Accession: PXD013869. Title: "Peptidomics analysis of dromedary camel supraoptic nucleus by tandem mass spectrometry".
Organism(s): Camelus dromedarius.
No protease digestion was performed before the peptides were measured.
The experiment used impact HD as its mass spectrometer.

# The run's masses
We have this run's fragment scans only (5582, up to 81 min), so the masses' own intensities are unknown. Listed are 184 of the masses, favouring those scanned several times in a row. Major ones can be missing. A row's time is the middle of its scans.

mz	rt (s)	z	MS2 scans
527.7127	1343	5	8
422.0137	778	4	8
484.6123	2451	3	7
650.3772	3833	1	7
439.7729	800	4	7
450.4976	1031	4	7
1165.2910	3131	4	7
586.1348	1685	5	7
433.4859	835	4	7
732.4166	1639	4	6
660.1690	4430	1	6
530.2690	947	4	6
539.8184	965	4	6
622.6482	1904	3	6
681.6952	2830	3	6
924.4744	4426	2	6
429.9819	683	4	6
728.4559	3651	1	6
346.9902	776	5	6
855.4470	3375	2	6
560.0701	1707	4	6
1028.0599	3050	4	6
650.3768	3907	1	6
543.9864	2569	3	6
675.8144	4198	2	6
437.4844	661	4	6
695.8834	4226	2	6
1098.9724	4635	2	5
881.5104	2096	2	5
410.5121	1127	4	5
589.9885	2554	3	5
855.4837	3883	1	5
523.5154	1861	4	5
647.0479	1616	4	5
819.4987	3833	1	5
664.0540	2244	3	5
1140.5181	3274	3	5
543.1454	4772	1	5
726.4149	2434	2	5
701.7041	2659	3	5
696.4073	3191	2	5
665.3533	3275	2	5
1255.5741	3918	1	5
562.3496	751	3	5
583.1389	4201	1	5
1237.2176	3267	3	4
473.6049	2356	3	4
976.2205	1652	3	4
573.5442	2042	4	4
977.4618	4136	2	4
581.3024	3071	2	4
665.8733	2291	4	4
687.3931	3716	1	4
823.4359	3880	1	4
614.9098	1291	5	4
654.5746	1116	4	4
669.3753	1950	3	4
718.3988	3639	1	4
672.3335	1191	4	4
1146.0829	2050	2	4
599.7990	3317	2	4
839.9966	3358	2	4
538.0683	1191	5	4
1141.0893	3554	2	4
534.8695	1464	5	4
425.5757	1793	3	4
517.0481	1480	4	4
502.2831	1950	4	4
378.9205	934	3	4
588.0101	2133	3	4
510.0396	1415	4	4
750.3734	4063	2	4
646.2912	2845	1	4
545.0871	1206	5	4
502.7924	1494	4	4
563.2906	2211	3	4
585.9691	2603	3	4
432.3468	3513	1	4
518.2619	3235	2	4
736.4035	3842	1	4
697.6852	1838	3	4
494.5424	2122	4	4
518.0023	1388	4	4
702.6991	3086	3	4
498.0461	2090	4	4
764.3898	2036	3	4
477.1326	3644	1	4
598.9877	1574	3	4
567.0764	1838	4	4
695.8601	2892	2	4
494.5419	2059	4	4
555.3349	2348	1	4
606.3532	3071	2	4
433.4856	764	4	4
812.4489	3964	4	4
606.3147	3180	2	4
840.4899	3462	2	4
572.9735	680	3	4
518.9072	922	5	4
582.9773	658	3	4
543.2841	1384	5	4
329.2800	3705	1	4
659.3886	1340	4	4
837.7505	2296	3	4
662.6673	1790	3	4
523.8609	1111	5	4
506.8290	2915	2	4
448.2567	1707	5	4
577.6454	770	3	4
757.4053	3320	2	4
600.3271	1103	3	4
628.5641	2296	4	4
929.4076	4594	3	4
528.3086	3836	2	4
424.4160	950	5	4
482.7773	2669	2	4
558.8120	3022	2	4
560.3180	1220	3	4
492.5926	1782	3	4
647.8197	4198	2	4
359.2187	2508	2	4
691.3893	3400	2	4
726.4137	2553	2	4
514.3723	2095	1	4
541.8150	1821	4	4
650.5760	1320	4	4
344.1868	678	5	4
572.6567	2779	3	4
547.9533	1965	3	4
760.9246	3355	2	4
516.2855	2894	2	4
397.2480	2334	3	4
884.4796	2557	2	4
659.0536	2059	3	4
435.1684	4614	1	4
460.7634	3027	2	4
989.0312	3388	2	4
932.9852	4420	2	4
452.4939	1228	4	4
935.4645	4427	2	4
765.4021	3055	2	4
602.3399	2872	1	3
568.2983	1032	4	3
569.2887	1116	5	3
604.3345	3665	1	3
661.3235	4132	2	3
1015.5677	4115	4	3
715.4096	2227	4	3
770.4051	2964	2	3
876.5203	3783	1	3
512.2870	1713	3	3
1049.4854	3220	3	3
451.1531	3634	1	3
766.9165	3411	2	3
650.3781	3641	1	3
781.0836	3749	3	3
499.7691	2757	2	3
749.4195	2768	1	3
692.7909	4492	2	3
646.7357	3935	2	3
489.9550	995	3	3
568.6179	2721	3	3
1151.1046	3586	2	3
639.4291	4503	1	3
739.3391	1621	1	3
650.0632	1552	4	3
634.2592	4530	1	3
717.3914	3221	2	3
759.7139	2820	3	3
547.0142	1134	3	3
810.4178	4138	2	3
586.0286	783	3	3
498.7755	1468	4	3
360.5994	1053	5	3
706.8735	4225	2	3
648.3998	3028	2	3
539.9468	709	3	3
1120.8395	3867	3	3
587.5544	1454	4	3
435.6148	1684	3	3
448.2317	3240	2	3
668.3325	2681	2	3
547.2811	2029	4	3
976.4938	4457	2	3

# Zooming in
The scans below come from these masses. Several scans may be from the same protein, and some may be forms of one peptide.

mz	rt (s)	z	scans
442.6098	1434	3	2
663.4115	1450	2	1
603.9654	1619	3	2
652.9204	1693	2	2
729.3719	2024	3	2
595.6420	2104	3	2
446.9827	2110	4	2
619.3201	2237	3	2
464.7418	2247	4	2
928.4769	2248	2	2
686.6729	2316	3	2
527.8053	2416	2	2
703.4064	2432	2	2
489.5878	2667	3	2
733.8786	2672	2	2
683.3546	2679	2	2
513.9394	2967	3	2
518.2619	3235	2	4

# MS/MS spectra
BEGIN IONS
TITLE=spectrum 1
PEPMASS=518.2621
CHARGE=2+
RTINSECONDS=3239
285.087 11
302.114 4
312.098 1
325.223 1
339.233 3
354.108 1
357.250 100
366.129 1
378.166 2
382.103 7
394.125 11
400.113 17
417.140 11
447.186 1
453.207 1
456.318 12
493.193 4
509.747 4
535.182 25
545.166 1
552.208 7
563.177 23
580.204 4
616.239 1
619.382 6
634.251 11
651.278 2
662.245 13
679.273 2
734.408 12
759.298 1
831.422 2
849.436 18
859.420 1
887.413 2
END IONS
Annotated peaks:
| m/z | ion |
|---|---|
| 302.114 | b2 |
| 325.223 | internal-VPK |
| 357.250 | y3 |
| 378.166 | internal-DYV |
| 394.125 | internal-DDY |
| 417.140 | b3 |
| 456.318 | y4 |
| 493.193 | internal-DDYV |
| 509.747 | precursor-NH3++ |
| 552.208 | a4 |
| 580.204 | b4 |
| 619.382 | y5 |
| 651.278 | a5 |
| 679.273 | b5 |
| 734.408 | y6 |
| 831.422 | y7-H2O |
| 849.436 | y7 |
First choice: WDDYVPKL (prob. 95%)

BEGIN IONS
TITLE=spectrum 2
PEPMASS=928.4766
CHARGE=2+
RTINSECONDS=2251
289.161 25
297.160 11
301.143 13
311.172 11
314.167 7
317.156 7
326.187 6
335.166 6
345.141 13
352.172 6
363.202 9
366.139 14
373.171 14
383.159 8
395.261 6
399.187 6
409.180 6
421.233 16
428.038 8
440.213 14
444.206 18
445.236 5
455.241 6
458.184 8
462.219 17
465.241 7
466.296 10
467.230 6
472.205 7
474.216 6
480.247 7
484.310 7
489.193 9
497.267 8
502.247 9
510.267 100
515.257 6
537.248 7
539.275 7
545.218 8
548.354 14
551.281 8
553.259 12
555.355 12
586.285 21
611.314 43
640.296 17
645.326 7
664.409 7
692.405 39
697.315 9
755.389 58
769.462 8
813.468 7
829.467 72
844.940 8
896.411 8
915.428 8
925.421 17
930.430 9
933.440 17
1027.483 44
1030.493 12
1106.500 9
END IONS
Annotated peaks:
| m/z | ion |
|---|---|
| 395.261 | b4-H2O |
| 484.310 | b5 |
| 510.267 | y5 |
| 555.355 | b6 |
| 611.314 | y6 |
| 664.409 | a7 |
| 692.405 | b7 |
| 829.467 | b8 |
| 930.430 | y9 |
| 1027.483 | y10 |
First choice: LVTVAAHHPGDFTPSVHA (prob. 90%)

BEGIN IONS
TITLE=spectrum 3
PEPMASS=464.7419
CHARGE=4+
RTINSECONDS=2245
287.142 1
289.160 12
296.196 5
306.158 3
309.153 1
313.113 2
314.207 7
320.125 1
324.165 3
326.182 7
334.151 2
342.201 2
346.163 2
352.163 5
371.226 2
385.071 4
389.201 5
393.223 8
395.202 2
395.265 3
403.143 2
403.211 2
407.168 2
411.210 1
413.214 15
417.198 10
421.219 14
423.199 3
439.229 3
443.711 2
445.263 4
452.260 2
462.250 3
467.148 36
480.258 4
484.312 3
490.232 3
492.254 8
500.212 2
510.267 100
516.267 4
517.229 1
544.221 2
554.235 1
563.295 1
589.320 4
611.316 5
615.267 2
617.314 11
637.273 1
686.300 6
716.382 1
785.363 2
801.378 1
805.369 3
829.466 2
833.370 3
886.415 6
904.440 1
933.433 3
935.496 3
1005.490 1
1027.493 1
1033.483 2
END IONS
Same neutral mass as scan 2, at another charge and at about the same time. Shared peaks include that scan's b5, b8, y5, y6 and y10.
Annotated peaks:
| m/z | ion |
|---|---|
| 296.196 | b3-H2O |
| 306.158 | y6++ |
| 314.207 | b3 |
| 320.125 | internal-GDF |
| 324.165 | internal-SVH |
| 326.182 | y3 |
| 346.163 | internal-AHH |
| 371.226 | internal-VTVA |
| 395.202 | y4-H2O |
| 395.265 | b4-H2O |
| 407.168 | internal-HPGD |
| 413.214 | y4 |
| 417.198 | internal-AAHH |
| 421.219 | internal-PSVH |
| 484.312 | b5 |
| 492.254 | y5-H2O |
| 510.267 | y5 |
| 611.316 | y6 |
| 829.466 | b8 |
| 1027.493 | y10 |
First choice: LVTVAAHHPGDFTPSVHA (prob. 90%)

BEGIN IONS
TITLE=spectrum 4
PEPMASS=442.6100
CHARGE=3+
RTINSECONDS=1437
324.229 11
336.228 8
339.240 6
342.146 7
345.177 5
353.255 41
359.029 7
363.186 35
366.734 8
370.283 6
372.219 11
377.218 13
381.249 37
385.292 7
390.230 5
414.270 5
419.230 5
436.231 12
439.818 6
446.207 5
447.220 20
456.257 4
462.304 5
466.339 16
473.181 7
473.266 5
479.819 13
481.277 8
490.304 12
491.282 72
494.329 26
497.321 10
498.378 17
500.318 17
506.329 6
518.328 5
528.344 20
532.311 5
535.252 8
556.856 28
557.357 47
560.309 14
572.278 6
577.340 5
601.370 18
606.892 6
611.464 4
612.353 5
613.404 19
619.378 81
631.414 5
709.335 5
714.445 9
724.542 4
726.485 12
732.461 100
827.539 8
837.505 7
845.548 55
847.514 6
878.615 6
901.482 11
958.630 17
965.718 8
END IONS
Annotated peaks:
| m/z | ion |
|---|---|
| 324.229 | internal-PLI |
| 345.177 | y3-H2O |
| 363.186 | y3 |
| 366.734 | y6++ |
| 370.283 | internal-IKK |
| 381.249 | internal-GPLI |
| 385.292 | internal-KKK |
| 414.270 | y7-H2O++ |
| 479.819 | y8++ |
| 481.277 | b5 |
| 491.282 | y4 |
| 498.378 | internal-IKKK |
| 500.318 | internal-KKKD |
| 528.344 | y9++ |
| 556.856 | y10++ |
| 577.340 | b6-NH3 |
| 601.370 | y5-H2O |
| 619.378 | y5 |
| 714.445 | y6-H2O |
| 732.461 | y6 |
| 827.539 | y7-H2O |
| 845.548 | y7 |
| 958.630 | y8 |
First choice: NVGPLIIKKKDT (prob. 99%)

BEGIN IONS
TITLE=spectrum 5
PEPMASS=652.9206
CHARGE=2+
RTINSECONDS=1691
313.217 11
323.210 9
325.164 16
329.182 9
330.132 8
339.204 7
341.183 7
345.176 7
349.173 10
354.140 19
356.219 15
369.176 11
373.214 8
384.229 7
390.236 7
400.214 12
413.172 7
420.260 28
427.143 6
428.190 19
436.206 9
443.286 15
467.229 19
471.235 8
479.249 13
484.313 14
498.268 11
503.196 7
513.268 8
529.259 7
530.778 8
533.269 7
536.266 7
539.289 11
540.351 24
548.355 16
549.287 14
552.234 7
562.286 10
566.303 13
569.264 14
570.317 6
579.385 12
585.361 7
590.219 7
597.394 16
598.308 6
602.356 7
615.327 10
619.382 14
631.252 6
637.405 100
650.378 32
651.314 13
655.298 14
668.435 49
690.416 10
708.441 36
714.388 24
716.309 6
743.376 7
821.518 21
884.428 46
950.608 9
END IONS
Annotated peaks:
| m/z | ion |
|---|---|
| 323.210 | internal-PPK |
| 356.219 | b3 |
| 420.260 | internal-PPPK |
| 484.313 | b4 |
| 540.351 | y5 |
| 548.355 | internal-PPPKK |
| 579.385 | b5-H2O |
| 597.394 | b5 |
| 637.405 | y6 |
| 668.435 | b6 |
| 708.441 | y7 |
| 821.518 | y8 |
First choice: EIIKLAPPPKKA (prob. 90%)

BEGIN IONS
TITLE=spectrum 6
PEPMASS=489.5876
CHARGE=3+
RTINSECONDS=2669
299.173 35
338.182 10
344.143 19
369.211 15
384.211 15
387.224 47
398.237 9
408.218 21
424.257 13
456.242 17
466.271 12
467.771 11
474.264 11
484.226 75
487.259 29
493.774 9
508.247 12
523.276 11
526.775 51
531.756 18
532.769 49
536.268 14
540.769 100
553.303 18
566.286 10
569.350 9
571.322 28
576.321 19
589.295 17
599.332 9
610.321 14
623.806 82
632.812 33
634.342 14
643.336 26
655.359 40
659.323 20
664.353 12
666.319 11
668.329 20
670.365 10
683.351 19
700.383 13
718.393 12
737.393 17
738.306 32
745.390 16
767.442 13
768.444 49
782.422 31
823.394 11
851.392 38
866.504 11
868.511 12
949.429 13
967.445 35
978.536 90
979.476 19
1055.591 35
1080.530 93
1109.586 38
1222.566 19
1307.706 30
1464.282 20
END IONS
Annotated peaks:
| m/z | ion |
|---|---|
| 344.143 | internal-LDD |
| 369.211 | y4-H2O |
| 387.224 | y4 |
| 484.226 | b9++ |
| 540.769 | b10++ |
| 589.295 | b11++ |
| 623.806 | b12-H2O++ |
| 632.812 | b12++ |
| 659.323 | b13-H2O++ |
| 668.329 | b13++ |
| 683.351 | y13++ |
| 737.393 | b7 |
| 949.429 | b9-H2O |
| 967.445 | b9 |
| 1080.530 | b10 |
First choice: TKAADHLDDLPSAL (prob. 99%)

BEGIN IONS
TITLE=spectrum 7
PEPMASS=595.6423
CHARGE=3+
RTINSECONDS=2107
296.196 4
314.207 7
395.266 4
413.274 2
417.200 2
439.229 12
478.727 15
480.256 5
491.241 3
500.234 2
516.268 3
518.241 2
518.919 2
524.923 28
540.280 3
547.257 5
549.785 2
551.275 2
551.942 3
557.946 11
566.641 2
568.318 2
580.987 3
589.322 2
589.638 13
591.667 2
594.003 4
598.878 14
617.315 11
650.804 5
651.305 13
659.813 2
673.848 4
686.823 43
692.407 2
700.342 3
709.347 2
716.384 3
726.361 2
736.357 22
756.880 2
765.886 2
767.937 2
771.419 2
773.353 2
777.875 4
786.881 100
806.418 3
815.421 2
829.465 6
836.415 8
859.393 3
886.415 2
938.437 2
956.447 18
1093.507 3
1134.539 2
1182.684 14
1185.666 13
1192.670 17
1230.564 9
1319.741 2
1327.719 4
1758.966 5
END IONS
Compared with scan 3, this peptide measures about 71.03 Da lighter. The peaks in common include that scan's b3 and b8. Shifted by that mass: that scan's b5 to 413.274 (b4 here), y5 to 439.229 (y4 here), y6 to 540.280 (y5 here), y10 to 956.447 (y9 here).
Annotated peaks:
| m/z | ion |
|---|---|
| 296.196 | b3-H2O |
| 314.207 | b3 |
| 395.266 | b4-H2O |
| 413.274 | b4 |
| 417.200 | internal-AAHH |
| 439.229 | y4 |
| 478.727 | y9++ |
| 491.241 | y14+++ |
| 524.923 | y15+++ |
| 540.280 | y5 |
| 547.257 | y10++ |
| 549.785 | b11++ |
| 557.946 | y16+++ |
| 589.638 | precursor-H2O+++ |
| 651.305 | y12++ |
| 673.848 | b13++ |
| 686.823 | y13++ |
| 692.407 | b7 |
| 736.357 | y14++ |
| 756.880 | b15-H2O++ |
| 765.886 | b15++ |
| 777.875 | y15-H2O++ |
| 786.881 | y15++ |
| 806.418 | b16-H2O++ |
| 815.421 | b16++ |
| 829.465 | b8 |
| 836.415 | y16++ |
| 859.393 | y8 |
| 938.437 | y9-H2O |
| 956.447 | y9 |
| 1093.507 | y10 |
| 1230.564 | y11 |
First choice: LVTVAAHHPGDFTPSVH (prob. 99%)

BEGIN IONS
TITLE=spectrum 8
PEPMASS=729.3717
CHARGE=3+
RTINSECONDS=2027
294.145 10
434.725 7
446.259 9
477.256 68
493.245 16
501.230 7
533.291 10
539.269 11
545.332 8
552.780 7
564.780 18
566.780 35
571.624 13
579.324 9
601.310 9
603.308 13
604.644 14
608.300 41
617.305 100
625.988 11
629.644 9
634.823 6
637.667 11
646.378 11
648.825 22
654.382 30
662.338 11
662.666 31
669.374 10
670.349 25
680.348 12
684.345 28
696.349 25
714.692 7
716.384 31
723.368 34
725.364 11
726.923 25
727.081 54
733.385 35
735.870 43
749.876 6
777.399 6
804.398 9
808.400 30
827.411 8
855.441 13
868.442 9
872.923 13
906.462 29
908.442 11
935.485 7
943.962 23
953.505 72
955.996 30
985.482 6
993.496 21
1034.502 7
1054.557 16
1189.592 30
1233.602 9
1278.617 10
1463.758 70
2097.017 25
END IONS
Annotated peaks:
| m/z | ion |
|---|---|
| 477.256 | y9++ |
| 493.245 | b10++ |
| 533.291 | y5 |
| 566.780 | b11++ |
| 579.324 | b6 |
| 601.310 | y11++ |
| 608.300 | b12-H2O++ |
| 617.305 | b12++ |
| 629.644 | y18+++ |
| 662.666 | y19+++ |
| 670.349 | y6 |
| 696.349 | y20+++ |
| 716.384 | b7 |
| 723.368 | precursor-H2O+++ |
| 735.870 | y14++ |
| 749.876 | b15-H2O++ |
| 804.398 | y15++ |
| 827.411 | b16++ |
| 872.923 | y16++ |
| 908.442 | y17++ |
| 943.962 | y18++ |
| 953.505 | y9 |
| 985.482 | b10 |
| 993.496 | y19++ |
| 1054.557 | y10 |
| 1233.602 | b12 |
First choice: VTVAAHHPGDFTPSVHASLDK (prob. 99%)

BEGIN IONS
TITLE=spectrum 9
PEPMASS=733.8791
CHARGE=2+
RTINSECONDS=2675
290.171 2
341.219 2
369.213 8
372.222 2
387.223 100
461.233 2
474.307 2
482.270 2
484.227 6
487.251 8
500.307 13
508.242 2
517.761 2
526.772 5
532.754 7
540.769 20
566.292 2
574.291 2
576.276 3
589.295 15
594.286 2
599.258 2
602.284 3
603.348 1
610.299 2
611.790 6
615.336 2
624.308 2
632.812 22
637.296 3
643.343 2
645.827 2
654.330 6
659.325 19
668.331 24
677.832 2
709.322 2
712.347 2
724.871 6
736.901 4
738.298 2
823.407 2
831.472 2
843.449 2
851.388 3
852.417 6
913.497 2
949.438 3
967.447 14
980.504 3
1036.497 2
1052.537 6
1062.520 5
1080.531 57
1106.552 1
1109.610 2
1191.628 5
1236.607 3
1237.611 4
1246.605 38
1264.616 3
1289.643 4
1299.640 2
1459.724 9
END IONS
Same neutral mass as scan 6, at another charge and at about the same time. The peaks in common include scan 6's b9, b9++, b10, b10++, b11++, b12++, b13++ and y4.
Annotated peaks:
| m/z | ion |
|---|---|
| 290.171 | y3 |
| 369.213 | y4-H2O |
| 372.222 | b4 |
| 387.223 | y4 |
| 484.227 | b9++ |
| 487.251 | b5 |
| 500.307 | y5 |
| 540.769 | b10++ |
| 589.295 | b11++ |
| 610.299 | y12-H2O++ |
| 615.336 | y6 |
| 624.308 | b6 |
| 632.812 | b12++ |
| 659.325 | b13-H2O++ |
| 668.331 | b13++ |
| 712.347 | y7-H2O |
| 724.871 | precursor-H2O++ |
| 843.449 | y8 |
| 852.417 | b8 |
| 949.438 | b9-H2O |
| 967.447 | b9 |
| 980.504 | y9 |
| 1052.537 | a10 |
| 1062.520 | b10-H2O |
| 1080.531 | b10 |
| 1237.611 | y12 |
| 1246.605 | b12-H2O |
| 1264.616 | b12 |
First choice: TKAADHLDDLPSAL (prob. 99%)

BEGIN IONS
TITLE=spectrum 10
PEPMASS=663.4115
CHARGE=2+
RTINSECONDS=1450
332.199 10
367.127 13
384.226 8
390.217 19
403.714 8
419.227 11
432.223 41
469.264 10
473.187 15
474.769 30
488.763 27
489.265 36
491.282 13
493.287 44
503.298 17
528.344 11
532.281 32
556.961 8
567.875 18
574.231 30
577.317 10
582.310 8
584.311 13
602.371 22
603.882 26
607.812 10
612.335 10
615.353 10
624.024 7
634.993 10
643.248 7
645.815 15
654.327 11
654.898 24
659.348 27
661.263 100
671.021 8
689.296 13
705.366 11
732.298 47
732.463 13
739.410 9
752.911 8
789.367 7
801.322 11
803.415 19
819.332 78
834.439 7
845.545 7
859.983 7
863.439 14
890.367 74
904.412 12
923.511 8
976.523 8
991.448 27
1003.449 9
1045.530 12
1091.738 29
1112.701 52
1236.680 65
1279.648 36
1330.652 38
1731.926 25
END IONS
The same neutral mass as scan 4, in a different charge state and at about the same time. The peaks in common include that scan's y4, y6, y7 and y9++.
Annotated peaks:
| m/z | ion |
|---|---|
| 491.282 | y4 |
| 528.344 | y9++ |
| 603.882 | b11++ |
| 654.898 | precursor-NH3++ |
| 732.463 | y6 |
| 845.545 | y7 |
| 1091.738 | b10 |
| 1112.701 | y10 |
First choice: NVGPLIIKKKDT (prob. 90%)

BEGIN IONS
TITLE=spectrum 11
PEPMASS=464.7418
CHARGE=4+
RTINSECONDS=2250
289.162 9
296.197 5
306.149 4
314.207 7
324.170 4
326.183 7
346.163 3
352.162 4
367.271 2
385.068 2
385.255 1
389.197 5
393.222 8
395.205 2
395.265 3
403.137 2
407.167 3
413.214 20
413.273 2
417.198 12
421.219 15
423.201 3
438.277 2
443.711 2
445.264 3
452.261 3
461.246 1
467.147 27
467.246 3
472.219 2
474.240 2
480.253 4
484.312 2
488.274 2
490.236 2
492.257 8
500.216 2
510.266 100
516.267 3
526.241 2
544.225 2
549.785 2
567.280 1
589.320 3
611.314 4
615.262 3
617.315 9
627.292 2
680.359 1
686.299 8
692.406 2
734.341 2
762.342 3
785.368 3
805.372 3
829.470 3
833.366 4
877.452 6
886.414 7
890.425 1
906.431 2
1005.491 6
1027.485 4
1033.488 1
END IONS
The same precursor as scan 3 and at about the same time. Shared peaks include that scan's b3, b5, b8, y3, y4, y5, y6 and y10.
Annotated peaks:
| m/z | ion |
|---|---|
| 296.197 | b3-H2O |
| 314.207 | b3 |
| 326.183 | y3 |
| 346.163 | internal-AHH |
| 395.205 | y4-H2O |
| 395.265 | b4-H2O |
| 407.167 | internal-HPGD |
| 413.214 | y4 |
| 413.273 | b4 |
| 417.198 | internal-AAHH |
| 421.219 | internal-PSVH |
| 484.312 | b5 |
| 492.257 | y5-H2O |
| 510.266 | y5 |
| 549.785 | b11++ |
| 611.314 | y6 |
| 692.406 | b7 |
| 829.470 | b8 |
| 1027.485 | y10 |
First choice: LVTVAAHHPGDFTPSVHA (prob. 99%)

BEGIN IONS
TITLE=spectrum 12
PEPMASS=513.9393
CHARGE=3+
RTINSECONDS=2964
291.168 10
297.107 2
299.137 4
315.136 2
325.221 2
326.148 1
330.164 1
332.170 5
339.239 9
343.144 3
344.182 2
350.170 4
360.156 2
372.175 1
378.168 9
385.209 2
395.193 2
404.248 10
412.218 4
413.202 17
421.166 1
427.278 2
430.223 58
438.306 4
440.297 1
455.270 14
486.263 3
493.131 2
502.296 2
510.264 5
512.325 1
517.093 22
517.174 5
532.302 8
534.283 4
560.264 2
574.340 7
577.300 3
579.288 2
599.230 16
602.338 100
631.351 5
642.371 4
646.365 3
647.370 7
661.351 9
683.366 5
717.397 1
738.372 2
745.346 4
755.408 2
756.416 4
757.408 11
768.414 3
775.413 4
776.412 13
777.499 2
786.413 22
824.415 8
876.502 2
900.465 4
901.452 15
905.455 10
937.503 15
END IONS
Annotated peaks:
| m/z | ion |
|---|---|
| 291.168 | y3 |
| 350.170 | a3 |
| 360.156 | b3-H2O |
| 378.168 | b3 |
| 404.248 | y4 |
| 532.302 | y5 |
| 560.264 | b9-NH3++ |
| 631.351 | y11++ |
| 661.351 | y6 |
| 824.415 | y7 |
| 937.503 | y8 |
First choice: DYVPKLYEQLSGK (prob. 99%)

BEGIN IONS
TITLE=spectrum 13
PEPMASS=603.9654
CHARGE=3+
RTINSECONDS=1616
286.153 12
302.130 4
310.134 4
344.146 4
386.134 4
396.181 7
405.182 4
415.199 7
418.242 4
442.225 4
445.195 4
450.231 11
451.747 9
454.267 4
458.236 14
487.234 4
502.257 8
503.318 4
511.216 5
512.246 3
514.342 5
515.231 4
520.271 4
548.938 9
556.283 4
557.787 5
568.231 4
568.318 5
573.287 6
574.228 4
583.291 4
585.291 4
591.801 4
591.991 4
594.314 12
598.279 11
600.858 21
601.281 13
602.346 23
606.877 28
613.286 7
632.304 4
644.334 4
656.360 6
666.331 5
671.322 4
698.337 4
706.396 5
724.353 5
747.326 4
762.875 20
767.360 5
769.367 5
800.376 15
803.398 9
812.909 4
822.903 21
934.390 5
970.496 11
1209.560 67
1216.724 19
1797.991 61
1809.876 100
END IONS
Annotated peaks:
| m/z | ion |
|---|---|
| 286.153 | b2 |
| 396.181 | y3 |
| 415.199 | b3 |
| 458.236 | b7++ |
| 557.787 | b9++ |
| 568.231 | y5 |
| 598.279 | precursor-NH3+++ |
| 698.337 | y12++ |
| 762.875 | y13++ |
| 767.360 | y7 |
| 769.367 | b6-H2O |
| 803.398 | y14-H2O++ |
| 822.903 | b14++ |
| 1809.876 | precursor |
First choice: WVESREKQAKGDTEF (prob. 99%)

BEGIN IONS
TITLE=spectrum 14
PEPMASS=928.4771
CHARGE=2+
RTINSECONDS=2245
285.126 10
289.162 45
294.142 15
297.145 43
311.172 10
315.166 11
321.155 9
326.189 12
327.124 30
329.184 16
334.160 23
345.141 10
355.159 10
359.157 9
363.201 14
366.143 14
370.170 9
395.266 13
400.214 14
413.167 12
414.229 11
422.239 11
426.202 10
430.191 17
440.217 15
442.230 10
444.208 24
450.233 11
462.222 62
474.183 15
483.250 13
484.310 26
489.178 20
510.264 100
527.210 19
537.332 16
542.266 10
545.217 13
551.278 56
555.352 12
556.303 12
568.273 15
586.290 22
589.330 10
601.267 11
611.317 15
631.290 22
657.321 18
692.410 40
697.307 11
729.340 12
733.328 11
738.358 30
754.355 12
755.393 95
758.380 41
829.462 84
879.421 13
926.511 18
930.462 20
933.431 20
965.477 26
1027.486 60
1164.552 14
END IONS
Same precursor as scan 2 and at about the same time. The peaks in common include scan 2's b5, b6, b7, b8, y5, y6 and y10.
Annotated peaks:
| m/z | ion |
|---|---|
| 395.266 | b4-H2O |
| 484.310 | b5 |
| 510.264 | y5 |
| 537.332 | b6-H2O |
| 555.352 | b6 |
| 611.317 | y6 |
| 692.410 | b7 |
| 758.380 | y7 |
| 829.462 | b8 |
| 926.511 | b9 |
| 1027.486 | y10 |
| 1164.552 | y11 |
First choice: LVTVAAHHPGDFTPSVHA (prob. 90%)

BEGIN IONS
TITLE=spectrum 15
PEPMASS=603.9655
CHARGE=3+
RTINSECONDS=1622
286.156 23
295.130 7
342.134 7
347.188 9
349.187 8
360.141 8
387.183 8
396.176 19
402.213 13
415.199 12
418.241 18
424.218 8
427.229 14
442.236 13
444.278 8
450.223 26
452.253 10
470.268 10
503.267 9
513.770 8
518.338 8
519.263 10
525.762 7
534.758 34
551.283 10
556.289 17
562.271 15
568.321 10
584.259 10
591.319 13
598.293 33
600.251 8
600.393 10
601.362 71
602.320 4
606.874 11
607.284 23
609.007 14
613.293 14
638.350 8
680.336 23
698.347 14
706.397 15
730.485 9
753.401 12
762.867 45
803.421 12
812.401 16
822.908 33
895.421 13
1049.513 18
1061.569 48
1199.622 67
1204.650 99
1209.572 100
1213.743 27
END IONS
The same precursor as scan 13 and at about the same time. Recurring here: scan 13's b2, b3, b14++, y3, y12++ and y13++.
Annotated peaks:
| m/z | ion |
|---|---|
| 286.156 | b2 |
| 295.130 | y2 |
| 396.176 | y3 |
| 415.199 | b3 |
| 598.293 | precursor-NH3+++ |
| 698.347 | y12++ |
| 762.867 | y13++ |
| 812.401 | y14++ |
| 822.908 | b14++ |
| 895.421 | y8 |
First choice: WVESREKQAKGDTEF (prob. 99%)

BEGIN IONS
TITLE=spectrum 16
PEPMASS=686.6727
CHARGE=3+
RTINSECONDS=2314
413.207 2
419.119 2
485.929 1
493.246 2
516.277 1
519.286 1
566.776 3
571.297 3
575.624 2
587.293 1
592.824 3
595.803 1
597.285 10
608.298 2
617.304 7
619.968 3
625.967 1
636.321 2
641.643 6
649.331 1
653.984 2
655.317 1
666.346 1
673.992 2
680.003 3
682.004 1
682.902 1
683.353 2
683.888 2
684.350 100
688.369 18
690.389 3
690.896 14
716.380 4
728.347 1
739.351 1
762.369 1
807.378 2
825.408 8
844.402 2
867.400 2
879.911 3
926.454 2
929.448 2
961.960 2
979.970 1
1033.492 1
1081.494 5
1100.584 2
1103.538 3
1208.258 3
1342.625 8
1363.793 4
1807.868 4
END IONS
Compared with scan 8, this peptide measures about 128.10 Da lighter. Recurring here: scan 8's b7, b10++, b11++ and b12++. Moved by the same mass, divided by the ion's charge: that scan's y9 to 825.408 (y8 here), y9++ to 413.207 (y8++ here), y10 to 926.454 (y9 here), y17++ to 844.402 (y16++ here), y18++ to 879.911 (y17++ here).
Annotated peaks:
| m/z | ion |
|---|---|
| 413.207 | y8++ |
| 493.246 | b10++ |
| 566.776 | b11++ |
| 608.298 | b12-H2O++ |
| 617.304 | b12++ |
| 619.968 | y18+++ |
| 716.380 | b7 |
| 728.347 | y7 |
| 825.408 | y8 |
| 844.402 | y16++ |
| 879.911 | y17++ |
| 926.454 | y9 |
| 929.448 | y18++ |
| 979.970 | y19++ |
| 1342.625 | y13 |
First choice: VTVAAHHPGDFTPSVHASLD (prob. 90%)

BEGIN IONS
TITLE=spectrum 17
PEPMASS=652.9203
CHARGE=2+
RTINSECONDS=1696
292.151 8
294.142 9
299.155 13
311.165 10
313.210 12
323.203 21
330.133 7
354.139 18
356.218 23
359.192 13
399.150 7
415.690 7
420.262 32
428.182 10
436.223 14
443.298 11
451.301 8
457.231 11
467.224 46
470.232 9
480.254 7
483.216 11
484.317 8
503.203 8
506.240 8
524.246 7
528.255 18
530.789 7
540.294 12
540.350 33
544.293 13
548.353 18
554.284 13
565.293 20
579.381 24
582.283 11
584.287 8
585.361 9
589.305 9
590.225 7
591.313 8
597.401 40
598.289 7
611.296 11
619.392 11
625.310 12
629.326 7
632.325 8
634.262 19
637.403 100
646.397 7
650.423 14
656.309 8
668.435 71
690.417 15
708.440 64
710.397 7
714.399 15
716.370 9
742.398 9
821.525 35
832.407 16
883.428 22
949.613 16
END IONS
The same precursor as scan 5 and at about the same time. Recurring here: scan 5's b3, b4, b5, b6, y5, y6, y7 and y8.
Annotated peaks:
| m/z | ion |
|---|---|
| 356.218 | b3 |
| 420.262 | internal-PPPK |
| 443.298 | y4 |
| 451.301 | internal-PPKK |
| 484.317 | b4 |
| 540.350 | y5 |
| 548.353 | internal-PPPKK |
| 579.381 | b5-H2O |
| 597.401 | b5 |
| 637.403 | y6 |
| 650.423 | b6-H2O |
| 668.435 | b6 |
| 708.440 | y7 |
| 821.525 | y8 |
| 949.613 | y9 |
First choice: EIIKLAPPPKKA (prob. 99%)

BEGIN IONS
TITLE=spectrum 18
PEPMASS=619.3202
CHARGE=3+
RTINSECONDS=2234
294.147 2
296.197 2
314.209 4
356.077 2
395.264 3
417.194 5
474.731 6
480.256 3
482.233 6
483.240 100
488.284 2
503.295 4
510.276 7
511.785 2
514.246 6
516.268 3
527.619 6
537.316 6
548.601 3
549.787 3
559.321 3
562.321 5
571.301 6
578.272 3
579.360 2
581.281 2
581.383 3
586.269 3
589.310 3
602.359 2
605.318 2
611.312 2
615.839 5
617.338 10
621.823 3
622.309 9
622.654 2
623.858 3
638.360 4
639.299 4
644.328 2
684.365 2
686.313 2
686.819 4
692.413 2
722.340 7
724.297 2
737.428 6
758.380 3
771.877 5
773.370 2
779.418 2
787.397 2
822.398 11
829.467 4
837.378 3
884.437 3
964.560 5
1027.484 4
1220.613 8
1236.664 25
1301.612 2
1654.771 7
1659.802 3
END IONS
The same neutral mass as scan 2, in a different charge state and at about the same time. The peaks in common include that scan's b7, b8, y5, y6 and y10.
Annotated peaks:
| m/z | ion |
|---|---|
| 296.197 | b3-H2O |
| 314.209 | b3 |
| 395.264 | b4-H2O |
| 510.276 | y5 |
| 514.246 | y10++ |
| 548.601 | y16+++ |
| 549.787 | b11++ |
| 611.312 | y6 |
| 686.819 | y13++ |
| 692.413 | b7 |
| 722.340 | y14++ |
| 758.380 | y7 |
| 771.877 | y15++ |
| 822.398 | y16++ |
| 829.467 | b8 |
| 1027.484 | y10 |
| 1301.612 | y12 |
First choice: LVTVAAHHPGDFTPSVHA (prob. 99%)

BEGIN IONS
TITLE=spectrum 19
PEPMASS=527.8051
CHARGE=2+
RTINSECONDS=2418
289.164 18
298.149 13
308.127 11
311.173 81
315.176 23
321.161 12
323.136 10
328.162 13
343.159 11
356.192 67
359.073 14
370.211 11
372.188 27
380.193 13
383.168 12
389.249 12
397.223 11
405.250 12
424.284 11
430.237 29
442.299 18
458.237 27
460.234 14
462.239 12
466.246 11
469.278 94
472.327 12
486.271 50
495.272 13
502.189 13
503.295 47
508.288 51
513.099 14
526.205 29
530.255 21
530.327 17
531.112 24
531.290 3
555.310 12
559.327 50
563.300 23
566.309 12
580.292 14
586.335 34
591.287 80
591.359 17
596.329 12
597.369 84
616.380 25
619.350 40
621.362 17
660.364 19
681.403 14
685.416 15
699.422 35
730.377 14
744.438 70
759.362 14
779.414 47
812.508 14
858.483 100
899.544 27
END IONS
Annotated peaks:
| m/z | ion |
|---|---|
| 311.173 | b3 |
| 356.192 | y3 |
| 442.299 | internal-KLLS |
| 458.237 | b4 |
| 469.278 | y4 |
| 503.295 | internal-NFKL |
| 586.335 | b5 |
| 597.369 | y5 |
| 681.403 | b6-H2O |
| 699.422 | b6 |
| 744.438 | y6 |
| 812.508 | b7 |
| 858.483 | y7 |
| 899.544 | b8 |
First choice: PVNFKLLSH (prob. 99%)

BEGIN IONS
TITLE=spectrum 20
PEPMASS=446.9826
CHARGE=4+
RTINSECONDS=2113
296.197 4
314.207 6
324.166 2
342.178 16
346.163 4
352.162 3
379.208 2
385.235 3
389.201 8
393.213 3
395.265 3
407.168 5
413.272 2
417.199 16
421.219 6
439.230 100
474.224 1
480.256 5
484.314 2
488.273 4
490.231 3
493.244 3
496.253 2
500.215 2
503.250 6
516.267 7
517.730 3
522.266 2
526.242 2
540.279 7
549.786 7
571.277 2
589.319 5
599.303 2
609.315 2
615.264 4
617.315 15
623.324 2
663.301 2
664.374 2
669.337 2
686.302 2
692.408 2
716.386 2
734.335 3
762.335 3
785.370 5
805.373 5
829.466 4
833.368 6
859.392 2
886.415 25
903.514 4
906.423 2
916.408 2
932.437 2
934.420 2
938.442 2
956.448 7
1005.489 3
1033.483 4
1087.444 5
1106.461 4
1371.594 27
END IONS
Same neutral mass as scan 7, in a different charge state and at about the same time. Shared peaks include scan 7's b4, b7, b8, b11++, y4, y5, y8 and y9.
Annotated peaks:
| m/z | ion |
|---|---|
| 296.197 | b3-H2O |
| 314.207 | b3 |
| 324.166 | y3-H2O |
| 342.178 | y3 |
| 346.163 | internal-AHH |
| 379.208 | internal-VAAH |
| 395.265 | b4-H2O |
| 407.168 | internal-HPGD |
| 413.272 | b4 |
| 417.199 | internal-AAHH |
| 421.219 | y4-H2O |
| 439.230 | y4 |
| 484.314 | b5 |
| 522.266 | y5-H2O |
| 540.279 | y5 |
| 549.786 | b11++ |
| 623.324 | b12++ |
| 669.337 | y6-H2O |
| 692.408 | b7 |
| 829.466 | b8 |
| 859.392 | y8 |
| 938.442 | y9-H2O |
| 956.448 | y9 |
First choice: LVTVAAHHPGDFTPSVH (prob. 99%)

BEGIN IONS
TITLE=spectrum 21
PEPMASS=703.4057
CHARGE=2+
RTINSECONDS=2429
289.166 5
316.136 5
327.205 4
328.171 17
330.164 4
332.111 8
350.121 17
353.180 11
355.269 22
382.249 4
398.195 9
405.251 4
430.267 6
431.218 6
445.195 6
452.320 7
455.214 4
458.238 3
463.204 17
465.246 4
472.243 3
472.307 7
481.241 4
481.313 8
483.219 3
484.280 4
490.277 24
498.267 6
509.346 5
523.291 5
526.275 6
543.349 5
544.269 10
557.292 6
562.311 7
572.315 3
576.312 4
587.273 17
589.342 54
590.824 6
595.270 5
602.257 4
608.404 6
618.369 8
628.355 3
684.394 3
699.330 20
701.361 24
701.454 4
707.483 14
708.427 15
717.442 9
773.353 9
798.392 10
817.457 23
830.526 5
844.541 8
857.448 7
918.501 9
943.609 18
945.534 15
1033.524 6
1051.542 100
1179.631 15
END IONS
Annotated peaks:
| m/z | ion |
|---|---|
| 330.164 | internal-IDT |
| 332.111 | y3-H2O |
| 350.121 | y3 |
| 355.269 | b3 |
| 445.195 | y4-H2O |
| 452.320 | b4 |
| 463.204 | y4 |
| 465.246 | internal-HVID |
| 472.307 | b9++ |
| 490.277 | internal-PGVVH |
| 509.346 | b5 |
| 526.275 | y10++ |
| 544.269 | y5-H2O |
| 589.342 | internal-PGVVHV |
| 608.404 | b6 |
| 699.330 | y6 |
| 707.483 | b7 |
| 798.392 | y7 |
| 844.541 | b8 |
| 943.609 | b9 |
| 1033.524 | y10-H2O |
| 1051.542 | y10 |
| 1179.631 | y11 |
First choice: ILKPGVVHVIDTD (prob. 99%)

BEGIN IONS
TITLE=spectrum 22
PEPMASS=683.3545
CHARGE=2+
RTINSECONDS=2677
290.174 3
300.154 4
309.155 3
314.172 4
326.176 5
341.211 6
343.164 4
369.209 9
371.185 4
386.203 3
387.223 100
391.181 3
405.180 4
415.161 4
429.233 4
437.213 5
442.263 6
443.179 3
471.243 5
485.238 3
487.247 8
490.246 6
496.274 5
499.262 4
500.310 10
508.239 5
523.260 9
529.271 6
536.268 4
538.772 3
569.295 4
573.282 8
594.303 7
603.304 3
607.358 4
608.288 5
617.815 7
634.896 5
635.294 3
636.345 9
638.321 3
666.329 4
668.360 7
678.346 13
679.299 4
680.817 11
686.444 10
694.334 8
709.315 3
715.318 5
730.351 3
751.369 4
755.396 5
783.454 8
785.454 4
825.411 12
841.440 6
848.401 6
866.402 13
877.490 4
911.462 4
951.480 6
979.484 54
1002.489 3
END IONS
Against scan 6, the neutral mass is about 101.05 Da lighter. Shared peaks include that scan's y4. Shifted by that mass, divided by the ion's charge: scan 6's b7 to 636.345 (b6 here), b9 to 866.402 (b8 here), b10 to 979.484 (b9 here), b10++ to 490.246 (b9++ here), b11++ to 538.772 (b10++ here).
Annotated peaks:
| m/z | ion |
|---|---|
| 290.174 | y3 |
| 369.209 | y4-H2O |
| 386.203 | b4 |
| 387.223 | y4 |
| 437.213 | internal-ADHL |
| 490.246 | b9++ |
| 500.310 | y5 |
| 523.260 | b5 |
| 538.772 | b10++ |
| 573.282 | b11-H2O++ |
| 617.815 | b12++ |
| 636.345 | b6 |
| 730.351 | y7 |
| 751.369 | b7 |
| 848.401 | b8-H2O |
| 866.402 | b8 |
| 979.484 | b9 |
First choice: KAADHLDDLPSAL (prob. 99%)

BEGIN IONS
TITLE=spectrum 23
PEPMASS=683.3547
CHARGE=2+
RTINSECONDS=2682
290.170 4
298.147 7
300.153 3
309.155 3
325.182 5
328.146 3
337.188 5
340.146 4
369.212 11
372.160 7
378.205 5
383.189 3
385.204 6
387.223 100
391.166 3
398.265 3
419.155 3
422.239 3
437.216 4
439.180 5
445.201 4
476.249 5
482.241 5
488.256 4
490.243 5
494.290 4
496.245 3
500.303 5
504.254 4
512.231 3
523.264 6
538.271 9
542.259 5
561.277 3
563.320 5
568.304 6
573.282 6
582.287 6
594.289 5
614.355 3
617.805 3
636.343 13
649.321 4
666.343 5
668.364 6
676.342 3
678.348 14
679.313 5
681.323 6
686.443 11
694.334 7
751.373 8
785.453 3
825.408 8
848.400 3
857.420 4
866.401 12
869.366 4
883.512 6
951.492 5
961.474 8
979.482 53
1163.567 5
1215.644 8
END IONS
Same precursor as scan 22 and at about the same time. Recurring here: scan 22's b7, b8, b9, b9++, b12++, y3, y4 and y5.
Annotated peaks:
| m/z | ion |
|---|---|
| 290.170 | y3 |
| 369.212 | y4-H2O |
| 387.223 | y4 |
| 437.216 | internal-ADHL |
| 490.243 | b9++ |
| 500.303 | y5 |
| 523.264 | b5 |
| 573.282 | b11-H2O++ |
| 582.287 | b11++ |
| 617.805 | b12++ |
| 636.343 | b6 |
| 751.373 | b7 |
| 866.401 | b8 |
| 951.492 | a9 |
| 961.474 | b9-H2O |
| 979.482 | b9 |
| 1163.567 | b11 |
First choice: KAADHLDDLPSAL (prob. 99%)

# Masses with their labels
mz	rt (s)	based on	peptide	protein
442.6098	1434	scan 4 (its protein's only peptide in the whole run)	NVGPLIIKKKDT	CDGSH iron-sulfur domain-containing protein 1 (A0A5N4DKB9) (rests on one peptide)
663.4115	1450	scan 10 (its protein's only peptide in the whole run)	NVGPLIIKKKDT	CDGSH iron-sulfur domain-containing protein 1 (A0A5N4DKB9) (rests on one peptide)
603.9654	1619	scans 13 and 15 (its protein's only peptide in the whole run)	WVESREKQAKGDTEF	Calcyclin-binding protein (A0A5N4CNY0) (rests on one peptide)
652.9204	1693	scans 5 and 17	EIIKLAPPPKKA	Astrocytic phosphoprotein PEA-15 (A0A5N4CP08)
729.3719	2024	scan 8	VTVAAHHPGDFTPSVHASLDK	HBA (or a close relative)
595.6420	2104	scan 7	LVTVAAHHPGDFTPSVH	HBA (or a close relative)
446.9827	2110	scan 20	LVTVAAHHPGDFTPSVH	HBA (or a close relative)
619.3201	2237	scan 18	LVTVAAHHPGDFTPSVHA	HBA (or a close relative)
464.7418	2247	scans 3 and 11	LVTVAAHHPGDFTPSVHA	HBA (or a close relative)
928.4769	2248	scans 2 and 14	LVTVAAHHPGDFTPSVHA	HBA (or a close relative)
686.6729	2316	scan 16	VTVAAHHPGDFTPSVHASLD	HBA (or a close relative)
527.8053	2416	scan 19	PVNFKLLSH	HBA (or a close relative)
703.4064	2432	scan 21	ILKPGVVHVIDTD	Aquaporin-4 (A0A5N4CHE4)
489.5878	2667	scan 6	TKAADHLDDLPSAL	HBA (or a close relative)
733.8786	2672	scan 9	TKAADHLDDLPSAL	HBA (or a close relative)
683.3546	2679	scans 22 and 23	KAADHLDDLPSAL	HBA (or a close relative)
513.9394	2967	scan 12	DYVPKLYEQLSGK	Phosphatidylethanolamine-binding protein 1 (A0A5N4C8W3)
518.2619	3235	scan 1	WDDYVPKL	Phosphatidylethanolamine-binding protein 1 (A0A5N4C8W3)

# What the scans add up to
- Scans 1 and 12: 2 peptides of Phosphatidylethanolamine-binding protein 1 (Cadr_000028068, A0A5N4C8W3). These scans cover residues 82-96 of its 96 residues.
- Scans 2, 3, 6, 7, 8, 9, 11, 14, 16, 18, 19, 20, 22 and 23: 7 peptides of Hemoglobin subunit alpha (HBA, P63106). These scans cover residues 67-80, 95-103 and 106-127 of its 141 residues.